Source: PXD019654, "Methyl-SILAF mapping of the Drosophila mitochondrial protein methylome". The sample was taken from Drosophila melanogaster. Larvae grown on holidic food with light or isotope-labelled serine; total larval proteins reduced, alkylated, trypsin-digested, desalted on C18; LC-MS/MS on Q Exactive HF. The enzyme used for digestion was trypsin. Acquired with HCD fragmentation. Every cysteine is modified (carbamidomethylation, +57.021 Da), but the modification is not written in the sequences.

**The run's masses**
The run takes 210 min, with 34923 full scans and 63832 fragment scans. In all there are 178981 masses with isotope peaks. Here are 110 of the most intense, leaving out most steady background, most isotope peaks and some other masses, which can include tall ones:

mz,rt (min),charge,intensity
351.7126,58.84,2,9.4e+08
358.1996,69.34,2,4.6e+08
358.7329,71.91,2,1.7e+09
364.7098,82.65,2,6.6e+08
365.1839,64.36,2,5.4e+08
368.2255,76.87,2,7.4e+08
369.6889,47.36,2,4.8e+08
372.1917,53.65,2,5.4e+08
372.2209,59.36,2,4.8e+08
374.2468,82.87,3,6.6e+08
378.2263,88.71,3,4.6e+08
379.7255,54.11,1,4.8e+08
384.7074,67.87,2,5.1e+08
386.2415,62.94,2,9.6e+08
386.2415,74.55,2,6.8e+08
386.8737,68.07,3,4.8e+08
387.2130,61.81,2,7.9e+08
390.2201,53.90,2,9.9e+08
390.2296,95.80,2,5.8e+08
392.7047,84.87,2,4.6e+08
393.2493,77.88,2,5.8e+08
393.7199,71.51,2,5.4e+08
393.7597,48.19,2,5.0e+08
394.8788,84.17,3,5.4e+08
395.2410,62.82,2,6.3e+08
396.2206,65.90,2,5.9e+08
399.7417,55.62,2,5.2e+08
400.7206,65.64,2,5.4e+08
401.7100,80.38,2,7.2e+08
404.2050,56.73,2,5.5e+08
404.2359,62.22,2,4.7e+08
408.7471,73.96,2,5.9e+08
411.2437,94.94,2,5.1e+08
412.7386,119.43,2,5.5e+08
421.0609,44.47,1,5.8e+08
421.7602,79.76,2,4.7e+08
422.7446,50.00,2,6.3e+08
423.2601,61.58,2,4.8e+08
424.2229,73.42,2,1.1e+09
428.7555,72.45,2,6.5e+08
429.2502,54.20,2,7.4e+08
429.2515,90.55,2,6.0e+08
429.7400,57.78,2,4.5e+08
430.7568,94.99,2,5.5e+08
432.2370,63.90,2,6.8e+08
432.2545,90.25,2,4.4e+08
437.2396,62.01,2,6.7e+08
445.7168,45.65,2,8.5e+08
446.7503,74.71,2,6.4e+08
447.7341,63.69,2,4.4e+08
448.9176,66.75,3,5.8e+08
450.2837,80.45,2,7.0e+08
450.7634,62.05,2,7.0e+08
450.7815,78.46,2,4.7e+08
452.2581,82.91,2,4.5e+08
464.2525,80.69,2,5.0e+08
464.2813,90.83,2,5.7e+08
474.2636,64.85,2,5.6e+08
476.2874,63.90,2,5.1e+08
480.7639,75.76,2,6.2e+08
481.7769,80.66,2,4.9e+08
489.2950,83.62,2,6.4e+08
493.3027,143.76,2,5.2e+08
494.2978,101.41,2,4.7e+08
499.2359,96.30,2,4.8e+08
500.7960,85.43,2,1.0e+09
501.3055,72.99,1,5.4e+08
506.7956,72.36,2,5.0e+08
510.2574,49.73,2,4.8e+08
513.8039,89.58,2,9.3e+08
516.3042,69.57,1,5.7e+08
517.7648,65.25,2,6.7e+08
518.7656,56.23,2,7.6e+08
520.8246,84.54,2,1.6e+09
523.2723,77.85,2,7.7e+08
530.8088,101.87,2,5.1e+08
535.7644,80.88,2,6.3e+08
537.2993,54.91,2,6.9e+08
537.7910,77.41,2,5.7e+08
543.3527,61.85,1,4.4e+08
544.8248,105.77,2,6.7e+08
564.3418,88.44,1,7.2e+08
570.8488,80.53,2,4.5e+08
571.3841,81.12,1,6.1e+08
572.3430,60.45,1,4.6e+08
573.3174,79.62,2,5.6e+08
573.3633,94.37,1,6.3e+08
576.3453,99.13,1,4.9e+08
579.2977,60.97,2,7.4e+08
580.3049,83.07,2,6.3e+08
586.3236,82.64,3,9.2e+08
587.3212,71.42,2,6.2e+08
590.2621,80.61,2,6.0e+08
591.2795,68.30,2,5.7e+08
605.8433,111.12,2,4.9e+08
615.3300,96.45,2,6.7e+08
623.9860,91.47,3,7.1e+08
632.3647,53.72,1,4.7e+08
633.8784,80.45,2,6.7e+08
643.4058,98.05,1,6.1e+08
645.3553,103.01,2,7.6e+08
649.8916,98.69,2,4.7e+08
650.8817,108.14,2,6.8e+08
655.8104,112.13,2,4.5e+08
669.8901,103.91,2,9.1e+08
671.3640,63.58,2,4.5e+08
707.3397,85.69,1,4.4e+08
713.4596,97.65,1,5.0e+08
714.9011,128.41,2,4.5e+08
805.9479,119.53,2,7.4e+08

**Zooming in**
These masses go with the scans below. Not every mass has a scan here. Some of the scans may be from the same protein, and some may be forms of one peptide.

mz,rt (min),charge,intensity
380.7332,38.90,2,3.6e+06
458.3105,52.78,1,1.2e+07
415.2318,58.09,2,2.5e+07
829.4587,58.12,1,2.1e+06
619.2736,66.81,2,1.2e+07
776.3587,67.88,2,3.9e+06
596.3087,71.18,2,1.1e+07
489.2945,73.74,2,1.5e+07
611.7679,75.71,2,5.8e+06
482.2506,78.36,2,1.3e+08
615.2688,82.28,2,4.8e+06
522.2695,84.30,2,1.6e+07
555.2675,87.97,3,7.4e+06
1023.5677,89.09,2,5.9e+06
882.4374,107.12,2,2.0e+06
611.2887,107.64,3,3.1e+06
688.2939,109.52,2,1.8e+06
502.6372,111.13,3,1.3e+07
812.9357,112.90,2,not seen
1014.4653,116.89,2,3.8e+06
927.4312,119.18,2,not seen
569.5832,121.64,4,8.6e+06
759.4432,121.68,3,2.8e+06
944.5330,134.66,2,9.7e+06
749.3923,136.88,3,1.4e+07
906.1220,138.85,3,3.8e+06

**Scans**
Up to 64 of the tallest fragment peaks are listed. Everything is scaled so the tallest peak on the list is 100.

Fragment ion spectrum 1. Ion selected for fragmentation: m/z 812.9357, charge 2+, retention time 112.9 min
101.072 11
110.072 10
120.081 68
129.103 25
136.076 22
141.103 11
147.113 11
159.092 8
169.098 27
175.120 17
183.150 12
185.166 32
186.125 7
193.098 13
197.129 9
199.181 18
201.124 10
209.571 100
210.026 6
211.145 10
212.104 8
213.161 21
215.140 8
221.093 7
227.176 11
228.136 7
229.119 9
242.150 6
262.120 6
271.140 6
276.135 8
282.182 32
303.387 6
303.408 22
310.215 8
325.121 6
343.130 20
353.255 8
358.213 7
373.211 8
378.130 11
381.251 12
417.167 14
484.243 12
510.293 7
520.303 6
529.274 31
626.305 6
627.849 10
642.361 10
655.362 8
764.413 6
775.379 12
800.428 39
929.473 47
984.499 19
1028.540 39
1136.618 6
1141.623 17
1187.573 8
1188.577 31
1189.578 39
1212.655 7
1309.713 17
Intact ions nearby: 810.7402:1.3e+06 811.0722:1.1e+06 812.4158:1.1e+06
Annotation:
ion	m/z
y1	175.120
y4	529.274
y5	642.361
y7	800.428
y8	929.473
y9	1028.540
y10	1141.623
y11	1212.655
y12	1309.713
y12²⁺	655.362
b5	484.243
IPA internal	282.182
PALV internal	381.251
PALVE internal	510.293
imm(Q)	101.072
Hits:
* SDIPALVEGTLPQER, probability 98%

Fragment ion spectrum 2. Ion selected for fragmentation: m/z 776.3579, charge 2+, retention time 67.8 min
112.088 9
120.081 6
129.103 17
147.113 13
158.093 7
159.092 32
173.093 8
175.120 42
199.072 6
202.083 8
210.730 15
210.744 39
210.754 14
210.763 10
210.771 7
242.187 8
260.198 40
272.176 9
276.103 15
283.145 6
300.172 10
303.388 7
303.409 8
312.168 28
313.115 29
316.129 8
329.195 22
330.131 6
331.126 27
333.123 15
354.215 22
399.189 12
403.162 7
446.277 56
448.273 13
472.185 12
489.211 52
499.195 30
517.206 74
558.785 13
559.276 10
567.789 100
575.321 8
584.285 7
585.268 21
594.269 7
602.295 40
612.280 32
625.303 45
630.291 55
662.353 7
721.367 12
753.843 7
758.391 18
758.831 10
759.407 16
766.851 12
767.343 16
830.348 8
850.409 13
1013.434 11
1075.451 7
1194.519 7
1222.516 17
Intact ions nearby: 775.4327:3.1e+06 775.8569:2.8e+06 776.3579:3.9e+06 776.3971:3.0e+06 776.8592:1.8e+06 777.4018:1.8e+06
Annotation:
ion	m/z
y1	175.120
y3	329.195
y7	721.367
y8	850.409
y10²⁺	567.789
y11²⁺	625.303
b6	830.348
b9	1075.451
b10	1222.516
y1-NH3	158.093
y3-NH3	312.168
y10-H2O²⁺	558.785
y10-NH3²⁺	559.276
a10	1194.519
parent-H2O²⁺	766.851
parent-NH3²⁺	767.343
imm(R-NH3)	112.088
imm(F)	120.081
imm(W)	159.092
Hits:
* WDDQRESGTFPGR at M+1, probability 99%

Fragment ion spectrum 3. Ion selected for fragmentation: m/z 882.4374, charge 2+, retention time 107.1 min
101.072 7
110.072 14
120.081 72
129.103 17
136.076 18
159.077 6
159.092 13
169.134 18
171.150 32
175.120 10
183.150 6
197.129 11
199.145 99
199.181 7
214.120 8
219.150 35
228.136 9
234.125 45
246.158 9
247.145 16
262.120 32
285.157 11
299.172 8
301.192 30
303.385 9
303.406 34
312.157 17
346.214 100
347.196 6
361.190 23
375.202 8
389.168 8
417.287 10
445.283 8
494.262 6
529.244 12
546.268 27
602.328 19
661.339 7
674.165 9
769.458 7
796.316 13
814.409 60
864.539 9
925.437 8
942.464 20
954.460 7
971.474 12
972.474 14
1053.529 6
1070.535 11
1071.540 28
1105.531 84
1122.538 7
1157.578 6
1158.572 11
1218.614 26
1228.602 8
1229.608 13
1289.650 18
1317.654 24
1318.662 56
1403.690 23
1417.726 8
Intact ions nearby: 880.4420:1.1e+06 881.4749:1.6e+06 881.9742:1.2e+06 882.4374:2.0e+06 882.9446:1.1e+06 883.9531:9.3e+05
Annotation:
ion	m/z
y1	175.120
y2	246.158
y3	375.202
y5	602.328
y7	814.409
y8	942.464
y9	1105.531
y10	1218.614
y11	1289.650
y12	1403.690
b2	262.120
b3	361.190
b5	546.268
y8-NH3	925.437
b5-NH3	529.244
a2	234.125
VNA internal	285.157
NAI internal	299.172
imm(Q)	101.072
imm(F)	120.081
imm(Y)	136.076
Hits:
* NFVNAIYQPDNLEAR, probability 90%

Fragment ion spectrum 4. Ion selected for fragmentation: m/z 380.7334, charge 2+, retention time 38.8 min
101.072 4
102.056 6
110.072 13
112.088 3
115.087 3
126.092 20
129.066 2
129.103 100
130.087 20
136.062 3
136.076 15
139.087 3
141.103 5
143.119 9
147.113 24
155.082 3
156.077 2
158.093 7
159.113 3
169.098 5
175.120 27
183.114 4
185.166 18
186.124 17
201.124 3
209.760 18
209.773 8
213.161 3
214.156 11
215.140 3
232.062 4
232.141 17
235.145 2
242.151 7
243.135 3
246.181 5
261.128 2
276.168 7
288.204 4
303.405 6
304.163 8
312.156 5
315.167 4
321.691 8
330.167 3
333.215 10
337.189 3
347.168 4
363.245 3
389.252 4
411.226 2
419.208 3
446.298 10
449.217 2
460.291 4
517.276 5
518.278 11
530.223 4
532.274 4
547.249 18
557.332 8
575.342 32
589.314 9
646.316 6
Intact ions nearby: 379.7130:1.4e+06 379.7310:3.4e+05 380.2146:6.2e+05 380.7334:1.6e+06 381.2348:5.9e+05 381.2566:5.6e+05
Annotation:
ion	m/z
y1	147.113
y2	246.181
y3	333.215
y4	446.298
y5	575.342
b2	186.124
b3	315.167
y1-H2O	129.103
y1-NH3	130.087
y4-NH3²⁺	215.140
y5-H2O	557.332
b2-NH3	169.098
b4-NH3	411.226
EIS-H2O internal	312.156
EIS internal	330.167
imm(E)	102.056
Hits:
* GKEISVK, probability 99%

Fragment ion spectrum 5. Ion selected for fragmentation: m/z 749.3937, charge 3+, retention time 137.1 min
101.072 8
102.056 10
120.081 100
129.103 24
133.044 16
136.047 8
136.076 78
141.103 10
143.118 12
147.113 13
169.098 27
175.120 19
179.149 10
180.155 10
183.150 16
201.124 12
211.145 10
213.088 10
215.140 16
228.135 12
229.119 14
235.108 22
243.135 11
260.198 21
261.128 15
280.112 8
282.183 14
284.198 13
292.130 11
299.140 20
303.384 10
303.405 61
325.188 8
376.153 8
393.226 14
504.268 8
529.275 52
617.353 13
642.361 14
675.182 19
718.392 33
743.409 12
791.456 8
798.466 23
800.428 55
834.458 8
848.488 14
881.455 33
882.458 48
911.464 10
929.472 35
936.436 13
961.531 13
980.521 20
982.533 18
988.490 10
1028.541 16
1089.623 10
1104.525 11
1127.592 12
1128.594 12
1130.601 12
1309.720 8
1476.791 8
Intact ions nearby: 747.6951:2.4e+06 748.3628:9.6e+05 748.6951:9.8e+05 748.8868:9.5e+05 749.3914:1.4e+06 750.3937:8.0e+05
Annotation:
ion	m/z
y1	175.120
y4	529.275
y5	642.361
y6	743.409
y7	800.428
y8	929.472
y9	1028.541
y12	1309.720
b2	243.135
b9	936.436
b11	1104.525
y8-H2O	911.464
a1	102.056
a2	215.140
IPA internal	282.183
ALV internal	284.198
GFS internal	292.130
imm(Q)	101.072
imm(F)	120.081
Hits:
* ELGFSSSDIPALVEGTLPQER at M+1, probability 90%

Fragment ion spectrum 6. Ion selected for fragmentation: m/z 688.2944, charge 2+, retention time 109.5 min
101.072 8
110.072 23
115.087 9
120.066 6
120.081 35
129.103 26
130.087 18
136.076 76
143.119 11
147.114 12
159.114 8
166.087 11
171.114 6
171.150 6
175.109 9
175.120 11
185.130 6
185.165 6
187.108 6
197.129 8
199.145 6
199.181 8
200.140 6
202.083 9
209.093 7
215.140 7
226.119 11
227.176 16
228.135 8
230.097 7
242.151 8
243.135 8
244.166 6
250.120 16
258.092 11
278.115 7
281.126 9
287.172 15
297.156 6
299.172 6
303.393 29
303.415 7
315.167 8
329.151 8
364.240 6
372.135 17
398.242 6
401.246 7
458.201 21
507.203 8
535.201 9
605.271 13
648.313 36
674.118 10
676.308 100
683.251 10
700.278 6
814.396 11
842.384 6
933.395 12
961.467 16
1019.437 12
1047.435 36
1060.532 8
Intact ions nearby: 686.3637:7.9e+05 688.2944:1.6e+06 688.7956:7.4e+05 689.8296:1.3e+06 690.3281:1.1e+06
Annotation:
ion	m/z
y1	166.087
y2	329.151
y5	700.278
b4	458.201
b5	605.271
b6	676.308
b8	933.395
b9	1047.435
y5-NH3	683.251
a6	648.313
a9	1019.437
PCN internal	372.135
PCNY internal	535.201
imm(F)	120.081
imm(Y)	136.076
Hits:
* RGEDFAPCNYF, probability 99%

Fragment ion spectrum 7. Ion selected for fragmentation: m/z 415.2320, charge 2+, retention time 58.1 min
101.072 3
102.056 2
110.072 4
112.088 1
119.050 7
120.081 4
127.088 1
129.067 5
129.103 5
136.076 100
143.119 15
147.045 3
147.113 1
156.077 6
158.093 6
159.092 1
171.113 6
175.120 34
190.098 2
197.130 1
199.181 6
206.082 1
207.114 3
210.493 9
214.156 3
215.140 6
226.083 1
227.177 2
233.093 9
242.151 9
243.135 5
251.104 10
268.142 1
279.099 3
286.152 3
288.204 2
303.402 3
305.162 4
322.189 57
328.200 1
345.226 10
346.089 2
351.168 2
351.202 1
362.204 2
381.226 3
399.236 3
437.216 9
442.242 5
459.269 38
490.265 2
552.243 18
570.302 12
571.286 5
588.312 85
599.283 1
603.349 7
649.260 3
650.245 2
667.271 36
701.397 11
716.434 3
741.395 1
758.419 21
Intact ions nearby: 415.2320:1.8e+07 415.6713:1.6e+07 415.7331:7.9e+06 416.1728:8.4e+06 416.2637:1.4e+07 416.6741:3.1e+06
Annotation:
ion	m/z
y1	175.120
y2	288.204
y3	345.226
y4	459.269
y5	588.312
y6	701.397
y6²⁺	351.202
y7	758.419
b2	129.067
b3	242.151
y1-NH3	158.093
y3-NH3	328.200
y4-NH3	442.242
y5-H2O	570.302
y5-NH3	571.286
y7-NH3	741.395
a2	101.072
a3	214.156
GI-CO internal	143.119
GI internal	171.113
IE-CO internal	215.140
IE internal	243.135
imm(E)	102.056
imm(R-NH3)	112.088
Hits:
* AGIENGLR, probability 99%

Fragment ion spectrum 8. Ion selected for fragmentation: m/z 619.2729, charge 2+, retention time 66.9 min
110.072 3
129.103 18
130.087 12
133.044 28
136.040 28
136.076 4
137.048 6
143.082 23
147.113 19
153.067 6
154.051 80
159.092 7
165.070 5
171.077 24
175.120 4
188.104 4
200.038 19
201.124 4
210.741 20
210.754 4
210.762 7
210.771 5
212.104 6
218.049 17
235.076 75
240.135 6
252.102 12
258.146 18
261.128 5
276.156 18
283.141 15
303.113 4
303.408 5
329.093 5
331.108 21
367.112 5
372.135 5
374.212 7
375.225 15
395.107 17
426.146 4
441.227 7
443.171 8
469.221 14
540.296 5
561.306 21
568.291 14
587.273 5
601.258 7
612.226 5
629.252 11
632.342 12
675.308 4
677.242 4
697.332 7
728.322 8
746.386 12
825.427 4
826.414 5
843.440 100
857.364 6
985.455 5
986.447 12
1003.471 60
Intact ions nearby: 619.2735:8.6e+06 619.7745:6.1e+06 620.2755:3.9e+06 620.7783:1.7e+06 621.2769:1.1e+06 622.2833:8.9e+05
Annotation:
ion	m/z
y1	147.113
y2	276.156
y3	375.225
y4	561.306
y5	632.342
y6	746.386
y7	843.440
y8	1003.471
b2	235.076
b3	395.107
b6	677.242
y1-H2O	129.103
y1-NH3	130.087
y2-H2O	258.146
y7-H2O	825.427
y7-NH3	826.414
y8-H2O	985.455
y8-NH3	986.447
b2-CH4SO	171.077
b3-CH4SO	331.108
a3	367.112
parent-CH4SO²⁺	587.273
PN internal	212.104
PNA internal	283.141
CPN internal	372.135
CPNA internal	443.171
PNAW internal	469.221
PNAWV internal	568.291
PNAWVE internal	697.332
imm(C(cam))	133.044
imm(W)	159.092
Hits:
* SM[Oxidation]CPNAWVEK, probability 99%

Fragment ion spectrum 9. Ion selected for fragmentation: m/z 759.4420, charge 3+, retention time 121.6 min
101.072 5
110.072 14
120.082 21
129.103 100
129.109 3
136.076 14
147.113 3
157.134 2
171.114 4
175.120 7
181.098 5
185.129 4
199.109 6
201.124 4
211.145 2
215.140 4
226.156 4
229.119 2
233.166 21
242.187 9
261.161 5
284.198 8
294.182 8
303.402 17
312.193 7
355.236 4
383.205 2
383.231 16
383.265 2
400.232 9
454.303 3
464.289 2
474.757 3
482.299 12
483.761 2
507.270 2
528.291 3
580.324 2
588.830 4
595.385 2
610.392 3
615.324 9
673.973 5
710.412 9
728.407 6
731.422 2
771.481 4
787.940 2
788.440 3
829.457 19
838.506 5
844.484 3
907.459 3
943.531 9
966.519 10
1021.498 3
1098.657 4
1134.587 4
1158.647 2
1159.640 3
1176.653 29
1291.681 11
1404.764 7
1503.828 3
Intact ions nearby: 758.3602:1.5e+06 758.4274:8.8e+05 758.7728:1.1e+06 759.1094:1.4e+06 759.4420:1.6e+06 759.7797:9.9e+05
Annotation:
ion	m/z
y1	175.120
y3	400.232
y4	528.291
y5	615.324
y6	728.407
y7	829.457
y8	966.519
y8²⁺	483.761
y10	1176.653
y10²⁺	588.830
y11	1291.681
y12	1404.764
y13	1503.828
y14²⁺	787.940
y15²⁺	844.484
y17²⁺	943.531
b2	261.161
b5²⁺	294.182
b7	771.481
b10	1098.657
y3-NH3	383.205
y8-H2O²⁺	474.757
y10-H2O	1158.647
a2	233.166
LA-CO internal	157.134
AV internal	171.114
PT-H2O internal	181.098
LA internal	185.129
PT internal	199.109
LS internal	201.124
PL internal	211.145
TL internal	215.140
KP internal	226.156
ID internal	229.119
LK internal	242.187
LAV internal	284.198
PTL internal	312.193
PTLA internal	383.231
PTLAV internal	482.299
PTLAVI internal	595.385
imm(Q)	101.072
imm(H)	110.072
imm(F)	120.082
y14²⁺ 13C	788.440
y10-H2O 13C	1159.640
Hits:
* FLKPTLAVIDPLHTLSQPQR at M+2, probability 99%

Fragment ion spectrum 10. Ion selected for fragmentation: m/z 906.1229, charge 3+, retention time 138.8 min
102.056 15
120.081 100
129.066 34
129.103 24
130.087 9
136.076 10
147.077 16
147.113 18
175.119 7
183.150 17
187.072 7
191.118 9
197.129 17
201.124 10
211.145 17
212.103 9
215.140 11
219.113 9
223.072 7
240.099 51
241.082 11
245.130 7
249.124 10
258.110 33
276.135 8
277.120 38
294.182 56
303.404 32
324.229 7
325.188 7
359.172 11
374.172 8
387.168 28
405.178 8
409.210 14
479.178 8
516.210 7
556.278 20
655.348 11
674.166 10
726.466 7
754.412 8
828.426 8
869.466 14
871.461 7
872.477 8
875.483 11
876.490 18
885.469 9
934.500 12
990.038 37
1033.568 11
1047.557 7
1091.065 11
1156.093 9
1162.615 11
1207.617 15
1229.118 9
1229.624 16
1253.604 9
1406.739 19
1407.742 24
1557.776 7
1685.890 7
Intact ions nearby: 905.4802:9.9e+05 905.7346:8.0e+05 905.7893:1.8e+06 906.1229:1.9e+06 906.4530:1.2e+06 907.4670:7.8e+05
Annotation:
ion	m/z
y1	147.113
y2	294.182
y3	409.210
y4	556.278
y5	655.348
y6	754.412
y11	1253.604
y14²⁺	828.426
y17²⁺	990.038
y18²⁺	1047.557
y19²⁺	1091.065
y21²⁺	1229.118
b2	258.110
b3	405.178
y1-H2O	129.103
y1-NH3	130.087
b2-H2O	240.099
b2-NH3	241.082
b3-H2O	387.168
b4-H2O	516.210
a1	102.056
PI-CO internal	183.150
GE internal	187.072
PI internal	211.145
FE-CO internal	249.124
QF internal	276.135
FE internal	277.120
PIL internal	324.229
FESD internal	479.178
PILVFR internal	726.466
imm(F)	120.081
y21²⁺ 13C	1229.624
Hits:
* EQFESDPILVFRPGETDVVFDFK at M+2, probability 99%

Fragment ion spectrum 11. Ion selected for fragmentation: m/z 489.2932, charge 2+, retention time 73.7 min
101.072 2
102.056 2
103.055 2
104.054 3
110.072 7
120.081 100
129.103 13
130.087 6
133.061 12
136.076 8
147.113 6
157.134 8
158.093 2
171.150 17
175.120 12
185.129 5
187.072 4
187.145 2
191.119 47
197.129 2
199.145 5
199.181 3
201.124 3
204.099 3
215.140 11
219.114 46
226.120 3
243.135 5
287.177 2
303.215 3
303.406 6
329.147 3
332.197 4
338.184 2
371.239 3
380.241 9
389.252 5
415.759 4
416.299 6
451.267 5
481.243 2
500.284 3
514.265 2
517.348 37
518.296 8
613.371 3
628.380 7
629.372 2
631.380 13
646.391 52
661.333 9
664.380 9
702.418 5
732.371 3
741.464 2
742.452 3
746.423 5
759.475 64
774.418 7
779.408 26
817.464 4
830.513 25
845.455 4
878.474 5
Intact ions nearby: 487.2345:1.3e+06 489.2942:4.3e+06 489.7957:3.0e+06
Annotation:
ion	m/z
y1	147.113
y2	303.215
y3	416.299
y4	517.348
y5	646.391
y6	759.475
y6²⁺	380.241
y7	830.513
y7²⁺	415.759
b2	219.114
b3	332.197
y1-H2O	129.103
y1-NH3	130.087
y5-H2O	628.380
y6-H2O	741.464
y6-NH3	742.452
y6-H2O²⁺	371.239
a2	191.119
AL-CO internal	157.134
AL internal	185.129
TI-CO internal	187.145
TI-H2O internal	197.129
TI internal	215.140
LE internal	243.135
ETIR internal	500.284
imm(E)	102.056
imm(F)	120.081
Hits:
* FALETIRK, probability 99%

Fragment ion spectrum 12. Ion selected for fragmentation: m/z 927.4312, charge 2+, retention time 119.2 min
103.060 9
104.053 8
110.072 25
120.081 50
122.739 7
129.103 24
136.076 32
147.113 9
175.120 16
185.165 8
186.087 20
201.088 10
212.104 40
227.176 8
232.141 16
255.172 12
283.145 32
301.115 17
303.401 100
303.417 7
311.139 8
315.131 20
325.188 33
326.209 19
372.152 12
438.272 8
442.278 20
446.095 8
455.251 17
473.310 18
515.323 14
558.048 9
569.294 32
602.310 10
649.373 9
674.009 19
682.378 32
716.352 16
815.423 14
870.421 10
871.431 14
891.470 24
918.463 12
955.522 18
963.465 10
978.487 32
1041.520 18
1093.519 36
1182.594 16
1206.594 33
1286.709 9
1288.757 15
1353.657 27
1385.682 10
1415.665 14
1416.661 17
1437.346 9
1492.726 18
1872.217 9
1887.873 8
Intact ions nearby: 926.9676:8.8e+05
Annotation:
ion	m/z
y1	175.120
y2	232.141
y4	442.278
y5	602.310
y6	716.352
y7	815.423
y8	978.487
y9	1093.519
y10	1206.594
y11	1353.657
b3	301.115
b4	372.152
NAE internal	315.131
imm(F)	120.081
imm(Y)	136.076
Hits:
* DANAEFLDYVNCPIGR, probability 99%

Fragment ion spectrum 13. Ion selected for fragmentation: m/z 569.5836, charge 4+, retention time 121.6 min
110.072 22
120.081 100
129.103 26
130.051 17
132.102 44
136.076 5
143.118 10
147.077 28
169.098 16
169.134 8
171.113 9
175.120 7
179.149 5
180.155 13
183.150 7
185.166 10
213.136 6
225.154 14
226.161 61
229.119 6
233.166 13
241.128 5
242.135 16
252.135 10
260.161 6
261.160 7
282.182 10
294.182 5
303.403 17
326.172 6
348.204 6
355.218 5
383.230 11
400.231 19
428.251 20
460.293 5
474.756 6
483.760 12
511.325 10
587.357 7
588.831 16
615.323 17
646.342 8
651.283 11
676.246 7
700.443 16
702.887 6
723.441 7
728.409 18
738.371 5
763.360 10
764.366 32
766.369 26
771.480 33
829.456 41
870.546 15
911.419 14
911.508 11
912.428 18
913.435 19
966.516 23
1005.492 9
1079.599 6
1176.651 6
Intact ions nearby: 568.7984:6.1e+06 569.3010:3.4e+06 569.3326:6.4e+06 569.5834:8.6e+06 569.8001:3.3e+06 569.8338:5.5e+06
Annotation:
ion	m/z
y1	175.120
y3	400.231
y5	615.323
y6	728.409
y7	829.456
y8	966.516
y8²⁺	483.760
y9	1079.599
y10	1176.651
y10²⁺	588.831
y11²⁺	646.342
y12²⁺	702.887
b2	261.160
b5	587.357
b5²⁺	294.182
b6	700.443
b7	771.480
b8	870.546
y8-H2O²⁺	474.756
a2	233.166
AV-CO internal	143.118
AV internal	171.113
ID internal	229.119
IDP internal	326.172
PLH internal	348.204
PTLA internal	383.230
imm(H)	110.072
imm(F)	120.081
Hits:
* FLKPTLAVIDPLHTLSQPQR at M+1, probability 99%

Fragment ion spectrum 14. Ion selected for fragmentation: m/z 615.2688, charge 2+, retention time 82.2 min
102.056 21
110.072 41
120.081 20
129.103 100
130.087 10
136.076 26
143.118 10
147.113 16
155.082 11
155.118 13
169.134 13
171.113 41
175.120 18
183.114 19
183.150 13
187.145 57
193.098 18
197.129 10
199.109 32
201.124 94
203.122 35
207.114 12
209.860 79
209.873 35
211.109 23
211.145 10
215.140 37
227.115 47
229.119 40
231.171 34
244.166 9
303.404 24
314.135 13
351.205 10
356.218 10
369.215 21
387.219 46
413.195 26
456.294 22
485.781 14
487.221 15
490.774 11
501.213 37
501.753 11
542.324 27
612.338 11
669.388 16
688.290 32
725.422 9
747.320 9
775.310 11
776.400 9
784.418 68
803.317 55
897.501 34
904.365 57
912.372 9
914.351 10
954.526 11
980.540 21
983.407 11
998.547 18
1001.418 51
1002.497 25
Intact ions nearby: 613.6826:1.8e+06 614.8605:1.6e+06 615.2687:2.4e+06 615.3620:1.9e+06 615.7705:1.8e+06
Annotation:
ion	m/z
y2	227.115
y3	413.195
y6	688.290
y7	803.317
y8	904.365
y9	1001.418
y9²⁺	501.213
b2	229.119
y9-H2O	983.407
b2-H2O	211.109
a2	201.124
PTD internal	314.135
imm(E)	102.056
imm(H)	110.072
Hits:
* VEPTDGSMWHA, probability 99%

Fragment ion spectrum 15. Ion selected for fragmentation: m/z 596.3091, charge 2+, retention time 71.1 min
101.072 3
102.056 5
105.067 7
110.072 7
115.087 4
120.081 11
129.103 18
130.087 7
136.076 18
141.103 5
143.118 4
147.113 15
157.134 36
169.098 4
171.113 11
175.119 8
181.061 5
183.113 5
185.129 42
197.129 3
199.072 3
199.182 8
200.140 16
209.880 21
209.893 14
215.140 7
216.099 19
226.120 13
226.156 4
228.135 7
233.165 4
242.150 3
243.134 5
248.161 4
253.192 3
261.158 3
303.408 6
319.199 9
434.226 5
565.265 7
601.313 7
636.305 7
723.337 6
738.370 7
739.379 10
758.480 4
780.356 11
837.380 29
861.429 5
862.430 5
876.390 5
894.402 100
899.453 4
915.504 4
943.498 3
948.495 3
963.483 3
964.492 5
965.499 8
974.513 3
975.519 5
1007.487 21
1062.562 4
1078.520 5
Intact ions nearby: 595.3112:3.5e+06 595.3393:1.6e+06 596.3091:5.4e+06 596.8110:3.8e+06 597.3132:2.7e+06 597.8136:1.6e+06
Annotation:
ion	m/z
y1	147.113
y3	319.199
y4	434.226
y5	565.265
y6	636.305
y7	723.337
y8	780.356
y9	837.380
y10	894.402
y11	1007.487
y12	1078.520
b2	185.129
y1-H2O	129.103
y1-NH3	130.087
y2-H2O	200.140
y10-H2O	876.390
a2	157.134
IG-CO internal	143.118
IG internal	171.113
GSA internal	216.099
IGG internal	228.135
AIG internal	242.150
Hits:
* LAIGGGSAMDTAK, probability 99%

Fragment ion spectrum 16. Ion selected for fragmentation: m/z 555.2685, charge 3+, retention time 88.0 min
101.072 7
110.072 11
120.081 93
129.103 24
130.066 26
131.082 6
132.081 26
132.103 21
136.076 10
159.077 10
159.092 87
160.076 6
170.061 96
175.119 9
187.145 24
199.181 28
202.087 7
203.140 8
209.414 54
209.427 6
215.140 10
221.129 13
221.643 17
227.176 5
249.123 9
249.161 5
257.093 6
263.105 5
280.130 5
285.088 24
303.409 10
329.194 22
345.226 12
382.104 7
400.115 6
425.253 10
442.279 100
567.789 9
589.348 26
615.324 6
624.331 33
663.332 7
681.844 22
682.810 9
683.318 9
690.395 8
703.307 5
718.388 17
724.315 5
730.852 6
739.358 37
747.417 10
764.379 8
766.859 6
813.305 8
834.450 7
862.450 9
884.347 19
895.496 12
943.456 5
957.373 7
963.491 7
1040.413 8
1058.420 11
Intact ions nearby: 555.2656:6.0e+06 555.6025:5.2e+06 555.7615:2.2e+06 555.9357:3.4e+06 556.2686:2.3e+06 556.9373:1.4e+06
Annotation:
ion	m/z
y1	132.103
y3	345.226
y4	442.279
y4²⁺	221.643
y5	589.348
y6	690.395
y7	747.417
y8	834.450
y9	963.491
y11²⁺	624.331
y12²⁺	681.844
y13²⁺	739.358
y4-NH3	425.253
y11-H2O²⁺	615.324
y13-NH3²⁺	730.852
b8-NH3	957.373
b9-NH3	1058.420
GT-CO internal	131.082
GT internal	159.077
TF-CO internal	221.129
TF internal	249.123
imm(Q)	101.072
imm(F)	120.081
imm(W)	159.092
Hits:
* WDDQRESGTFPGRI, probability 99%

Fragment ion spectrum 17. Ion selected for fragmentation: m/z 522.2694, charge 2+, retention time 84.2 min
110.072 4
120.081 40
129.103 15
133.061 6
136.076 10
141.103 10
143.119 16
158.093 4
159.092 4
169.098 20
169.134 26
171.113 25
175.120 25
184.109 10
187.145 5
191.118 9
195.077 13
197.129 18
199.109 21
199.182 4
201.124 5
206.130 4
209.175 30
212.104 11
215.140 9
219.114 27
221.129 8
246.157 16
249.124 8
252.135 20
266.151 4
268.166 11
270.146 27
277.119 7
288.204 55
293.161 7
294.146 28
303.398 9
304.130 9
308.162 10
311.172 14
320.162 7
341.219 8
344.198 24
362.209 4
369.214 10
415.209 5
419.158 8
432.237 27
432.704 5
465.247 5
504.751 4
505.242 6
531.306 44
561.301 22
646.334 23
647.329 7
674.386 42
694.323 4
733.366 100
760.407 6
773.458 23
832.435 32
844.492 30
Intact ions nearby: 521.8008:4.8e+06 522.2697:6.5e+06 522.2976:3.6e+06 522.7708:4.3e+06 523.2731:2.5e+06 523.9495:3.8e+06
Annotation:
ion	m/z
y1	175.120
y2	246.157
y3	432.237
y4	531.306
y5	646.334
y6	733.366
y7	832.435
y8²⁺	465.247
b2	212.104
b3	311.172
y1-NH3	158.093
y3-NH3	415.209
b2-NH3	195.077
b3-H2O	293.161
b3-NH3	294.146
a2	184.109
imm(W)	159.092
Hits:
* NPVSDVWAR, probability 99%

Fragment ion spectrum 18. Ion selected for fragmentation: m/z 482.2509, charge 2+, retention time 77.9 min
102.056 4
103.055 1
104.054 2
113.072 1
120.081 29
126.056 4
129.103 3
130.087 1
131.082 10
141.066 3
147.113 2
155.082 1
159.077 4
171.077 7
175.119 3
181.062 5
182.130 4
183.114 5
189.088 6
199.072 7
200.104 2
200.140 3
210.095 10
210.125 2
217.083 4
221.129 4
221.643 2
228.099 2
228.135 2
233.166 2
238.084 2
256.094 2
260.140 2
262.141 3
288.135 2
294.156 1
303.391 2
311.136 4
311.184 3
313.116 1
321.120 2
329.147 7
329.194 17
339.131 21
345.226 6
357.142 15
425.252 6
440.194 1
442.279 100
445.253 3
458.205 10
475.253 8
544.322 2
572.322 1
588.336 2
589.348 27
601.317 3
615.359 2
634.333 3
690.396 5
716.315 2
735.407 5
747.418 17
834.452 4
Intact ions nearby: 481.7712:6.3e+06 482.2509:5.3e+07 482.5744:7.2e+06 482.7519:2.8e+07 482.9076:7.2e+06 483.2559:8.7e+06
Compared with scan 16, the neutral mass is about 700.30 Da lighter. Recurring here: that scan's y3, y4, y4²⁺, y5, y6, y7 and y8.
Annotation:
ion	m/z
y3	345.226
y4	442.279
y4²⁺	221.643
y5	589.348
y6	690.396
y7	747.418
y8	834.452
b2	217.083
y4-NH3	425.252
y5-NH3	572.322
b2-H2O	199.072
b3-H2O	256.094
b4-H2O	357.142
a1	102.056
a2	189.088
GT-CO internal	131.082
GT-H2O internal	141.066
PG internal	155.082
GT internal	159.077
PGR internal	311.184
imm(F)	120.081
Hits:
* ESGTFPGRI, probability 99%

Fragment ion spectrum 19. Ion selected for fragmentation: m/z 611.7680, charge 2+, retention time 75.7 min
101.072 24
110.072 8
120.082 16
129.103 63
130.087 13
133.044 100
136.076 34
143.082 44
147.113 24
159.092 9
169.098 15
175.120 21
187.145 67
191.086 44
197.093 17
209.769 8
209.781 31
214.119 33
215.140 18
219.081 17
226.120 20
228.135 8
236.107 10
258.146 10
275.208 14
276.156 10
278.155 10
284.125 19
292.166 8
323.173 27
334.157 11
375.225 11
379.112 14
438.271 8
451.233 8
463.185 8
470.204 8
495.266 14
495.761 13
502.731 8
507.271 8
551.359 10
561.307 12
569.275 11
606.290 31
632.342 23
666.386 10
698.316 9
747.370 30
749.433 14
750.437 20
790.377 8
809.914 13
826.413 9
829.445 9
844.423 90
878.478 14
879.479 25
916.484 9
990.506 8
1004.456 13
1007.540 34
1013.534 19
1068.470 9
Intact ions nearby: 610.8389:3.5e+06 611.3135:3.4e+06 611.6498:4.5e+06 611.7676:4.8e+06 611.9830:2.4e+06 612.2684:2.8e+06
Relative to scan 8, the neutral mass is about 15.01 Da lighter. The peaks in common include that scan's y1, y2, y3, y4 and y5.
Annotation:
ion	m/z
y1	147.113
y2	276.156
y3	375.225
y4	561.307
y5	632.342
y6	747.370
y7	844.423
y8	1004.456
y8²⁺	502.731
b2	219.081
b3	379.112
y1-H2O	129.103
y1-NH3	130.087
y2-H2O	258.146
y7-H2O	826.413
a2	191.086
PN[Deamidated]A internal	284.125
PN[Deamidated]AW internal	470.204
PN[Deamidated]AWV internal	569.275
PN[Deamidated]AWVE internal	698.316
imm(C(cam))	133.044
imm(W)	159.092
Hits:
* SMCPN[Deamidated]AWVEK, probability 99%

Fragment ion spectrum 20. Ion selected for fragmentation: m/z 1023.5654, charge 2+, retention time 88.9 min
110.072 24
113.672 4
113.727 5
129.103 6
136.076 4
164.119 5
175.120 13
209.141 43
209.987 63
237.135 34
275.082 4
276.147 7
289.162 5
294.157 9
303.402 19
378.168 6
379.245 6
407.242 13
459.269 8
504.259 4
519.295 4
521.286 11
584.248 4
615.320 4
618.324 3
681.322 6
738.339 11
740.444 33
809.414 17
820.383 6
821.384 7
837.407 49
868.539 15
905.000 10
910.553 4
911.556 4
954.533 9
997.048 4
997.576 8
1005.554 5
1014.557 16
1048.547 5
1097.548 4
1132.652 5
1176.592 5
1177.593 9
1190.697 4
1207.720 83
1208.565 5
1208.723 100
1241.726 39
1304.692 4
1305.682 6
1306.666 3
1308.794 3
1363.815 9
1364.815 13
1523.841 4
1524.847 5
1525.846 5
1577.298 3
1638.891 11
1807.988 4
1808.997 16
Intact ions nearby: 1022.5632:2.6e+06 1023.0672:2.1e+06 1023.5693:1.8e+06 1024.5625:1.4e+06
Annotation: -
Hits: no reliable match
A peptide near this m/z would explain some peaks: HVGLNCGVPIEKPALGINR (2+), giving y1 175.120, b2 237.135, y2 289.162, b3 294.157, b4 407.242, y4 459.269, b5 521.286, b7 738.339, y7 740.444, b8 837.407, y8 868.539, y9 997.576, y11 1207.720, y13 1363.815, y14 1523.841, y17 1807.988

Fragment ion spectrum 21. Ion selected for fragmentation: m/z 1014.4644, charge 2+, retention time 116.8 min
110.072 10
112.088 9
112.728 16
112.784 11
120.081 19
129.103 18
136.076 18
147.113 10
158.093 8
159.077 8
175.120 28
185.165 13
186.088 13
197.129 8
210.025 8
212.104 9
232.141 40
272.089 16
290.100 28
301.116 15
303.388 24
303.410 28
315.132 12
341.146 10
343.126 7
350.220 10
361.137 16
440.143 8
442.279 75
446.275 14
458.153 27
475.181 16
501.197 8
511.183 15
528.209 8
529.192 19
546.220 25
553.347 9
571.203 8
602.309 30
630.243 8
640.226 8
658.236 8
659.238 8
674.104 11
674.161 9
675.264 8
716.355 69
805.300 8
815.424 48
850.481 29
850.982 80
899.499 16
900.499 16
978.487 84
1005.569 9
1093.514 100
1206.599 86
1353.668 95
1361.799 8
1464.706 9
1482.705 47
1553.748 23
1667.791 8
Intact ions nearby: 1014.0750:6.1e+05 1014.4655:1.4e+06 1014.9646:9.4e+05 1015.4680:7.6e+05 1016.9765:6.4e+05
Against scan 12, this peptide measures about 174.07 Da heavier. Recurring here: that scan's y4, y5, y6, y7, y8, y9, y10 and y11. Shifted by that mass: that scan's b3 to 475.181 (b5 here), b4 to 546.220 (b6 here).
Annotation:
ion	m/z
y1	175.120
y2	232.141
y4	442.279
y5	602.309
y6	716.355
y7	815.424
y8	978.487
y9	1093.514
y10	1206.599
y11	1353.668
y12	1482.705
y13	1553.748
y14	1667.791
b3	290.100
b4	361.137
b5	475.181
b6	546.220
b7	675.264
y1-NH3	158.093
y12-H2O	1464.706
b3-H2O	272.089
b4-H2O	343.126
b5-NH3	458.153
b6-H2O	528.209
b6-NH3	529.192
b7-NH3	658.236
b8-NH3	805.300
AN internal	186.088
DAN internal	301.116
NAE internal	315.132
imm(R-NH3)	112.088
imm(F)	120.081
imm(Y)	136.076
Hits:
* SSDANAEFLDYVNCPIGR, probability 99%

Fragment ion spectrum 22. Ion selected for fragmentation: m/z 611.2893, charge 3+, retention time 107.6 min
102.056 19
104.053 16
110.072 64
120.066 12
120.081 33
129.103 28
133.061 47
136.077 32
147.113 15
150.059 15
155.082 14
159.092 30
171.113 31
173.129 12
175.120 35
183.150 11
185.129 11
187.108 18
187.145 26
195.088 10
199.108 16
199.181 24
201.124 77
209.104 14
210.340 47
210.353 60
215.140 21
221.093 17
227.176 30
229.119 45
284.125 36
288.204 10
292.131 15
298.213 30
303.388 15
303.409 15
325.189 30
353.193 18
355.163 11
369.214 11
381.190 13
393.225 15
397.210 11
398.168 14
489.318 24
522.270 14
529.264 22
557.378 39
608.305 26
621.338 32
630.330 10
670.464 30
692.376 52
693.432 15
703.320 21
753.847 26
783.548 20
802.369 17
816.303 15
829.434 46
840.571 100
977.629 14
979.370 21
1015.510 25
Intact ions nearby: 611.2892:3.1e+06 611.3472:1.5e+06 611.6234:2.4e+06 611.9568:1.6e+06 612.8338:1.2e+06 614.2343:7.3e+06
Against scan 14, the neutral mass is about 602.32 Da heavier. The peaks in common include scan 14's b2. Shifted by that mass, divided by the ion's charge: scan 14's y2 to 829.434 (y7 here), y3 to 1015.510 (y8 here), y9²⁺ to 802.369 (y14²⁺ here).
Annotation:
ion	m/z
y1	175.120
y3	393.225
y4	522.270
y5	621.338
y6	692.376
y7	829.434
y8	1015.510
y12²⁺	703.320
y13²⁺	753.847
y14²⁺	802.369
b2	229.119
a2	201.124
imm(E)	102.056
imm(M)	104.053
imm(H)	110.072
imm(F)	120.081
imm(W)	159.092
Hits:
* VEPTDGSMWHAVEFAR, probability 99%

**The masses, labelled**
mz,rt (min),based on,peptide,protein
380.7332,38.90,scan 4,GKEISVK,T3dh
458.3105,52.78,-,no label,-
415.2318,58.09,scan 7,AGIENGLR,T3dh
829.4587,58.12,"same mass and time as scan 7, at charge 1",AGIENGLR,T3dh
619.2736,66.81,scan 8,SM[Oxidation]CPNAWVEK,Cytochrome c oxidase subunit 6B1 (C1C592)
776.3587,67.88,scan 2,WDDQRESGTFPGR at M+1,Cytochrome c oxidase subunit 6B1 (C1C592)
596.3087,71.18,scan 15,LAIGGGSAMDTAK,T3dh
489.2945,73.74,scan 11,FALETIRK,T3dh
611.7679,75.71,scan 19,SMCPN[Deamidated]AWVEK,Cytochrome c oxidase subunit 6B1 (C1C592)
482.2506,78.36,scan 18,ESGTFPGRI,Cytochrome c oxidase subunit 6B1 (C1C592)
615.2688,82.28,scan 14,VEPTDGSMWHA,T3dh
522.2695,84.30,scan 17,NPVSDVWAR,T3dh
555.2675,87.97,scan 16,WDDQRESGTFPGRI,Cytochrome c oxidase subunit 6B1 (C1C592)
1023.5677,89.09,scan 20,no label,-
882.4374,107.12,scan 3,NFVNAIYQPDNLEAR,T3dh
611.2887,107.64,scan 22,VEPTDGSMWHAVEFAR,T3dh
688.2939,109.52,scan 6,RGEDFAPCNYF,Cytochrome c oxidase subunit 6B1 (C1C592)
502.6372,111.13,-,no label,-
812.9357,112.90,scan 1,SDIPALVEGTLPQER,T3dh
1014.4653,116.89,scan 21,SSDANAEFLDYVNCPIGR,T3dh
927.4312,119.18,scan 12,DANAEFLDYVNCPIGR,T3dh
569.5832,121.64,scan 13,FLKPTLAVIDPLHTLSQPQR at M+1,T3dh
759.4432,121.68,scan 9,FLKPTLAVIDPLHTLSQPQR at M+2,T3dh
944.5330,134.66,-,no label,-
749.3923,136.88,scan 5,ELGFSSSDIPALVEGTLPQER at M+1,T3dh
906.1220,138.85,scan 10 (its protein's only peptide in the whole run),EQFESDPILVFRPGETDVVFDFK at M+2,NdufAF1 (rests on one peptide)

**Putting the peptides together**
- Scans 1, 3, 4, 5, 7, 9, 11, 12, 13, 14, 15, 17, 21 and 22: 13 peptides of Probable hydroxyacid-oxoacid transhydrogenase, mitochondrial (T3dh, Q9W265). These scans cover residues 109-124, 132-144, 150-174, 212-231, 273-304 and 411-439 of its 464 residues.
- Scans 2, 6, 8, 16, 18 and 19: 5 peptides of Cytochrome c oxidase subunit 6B1 (CG14235-RA, C1C592). These scans cover residues 84-94 and 100-123 of its 123 residues.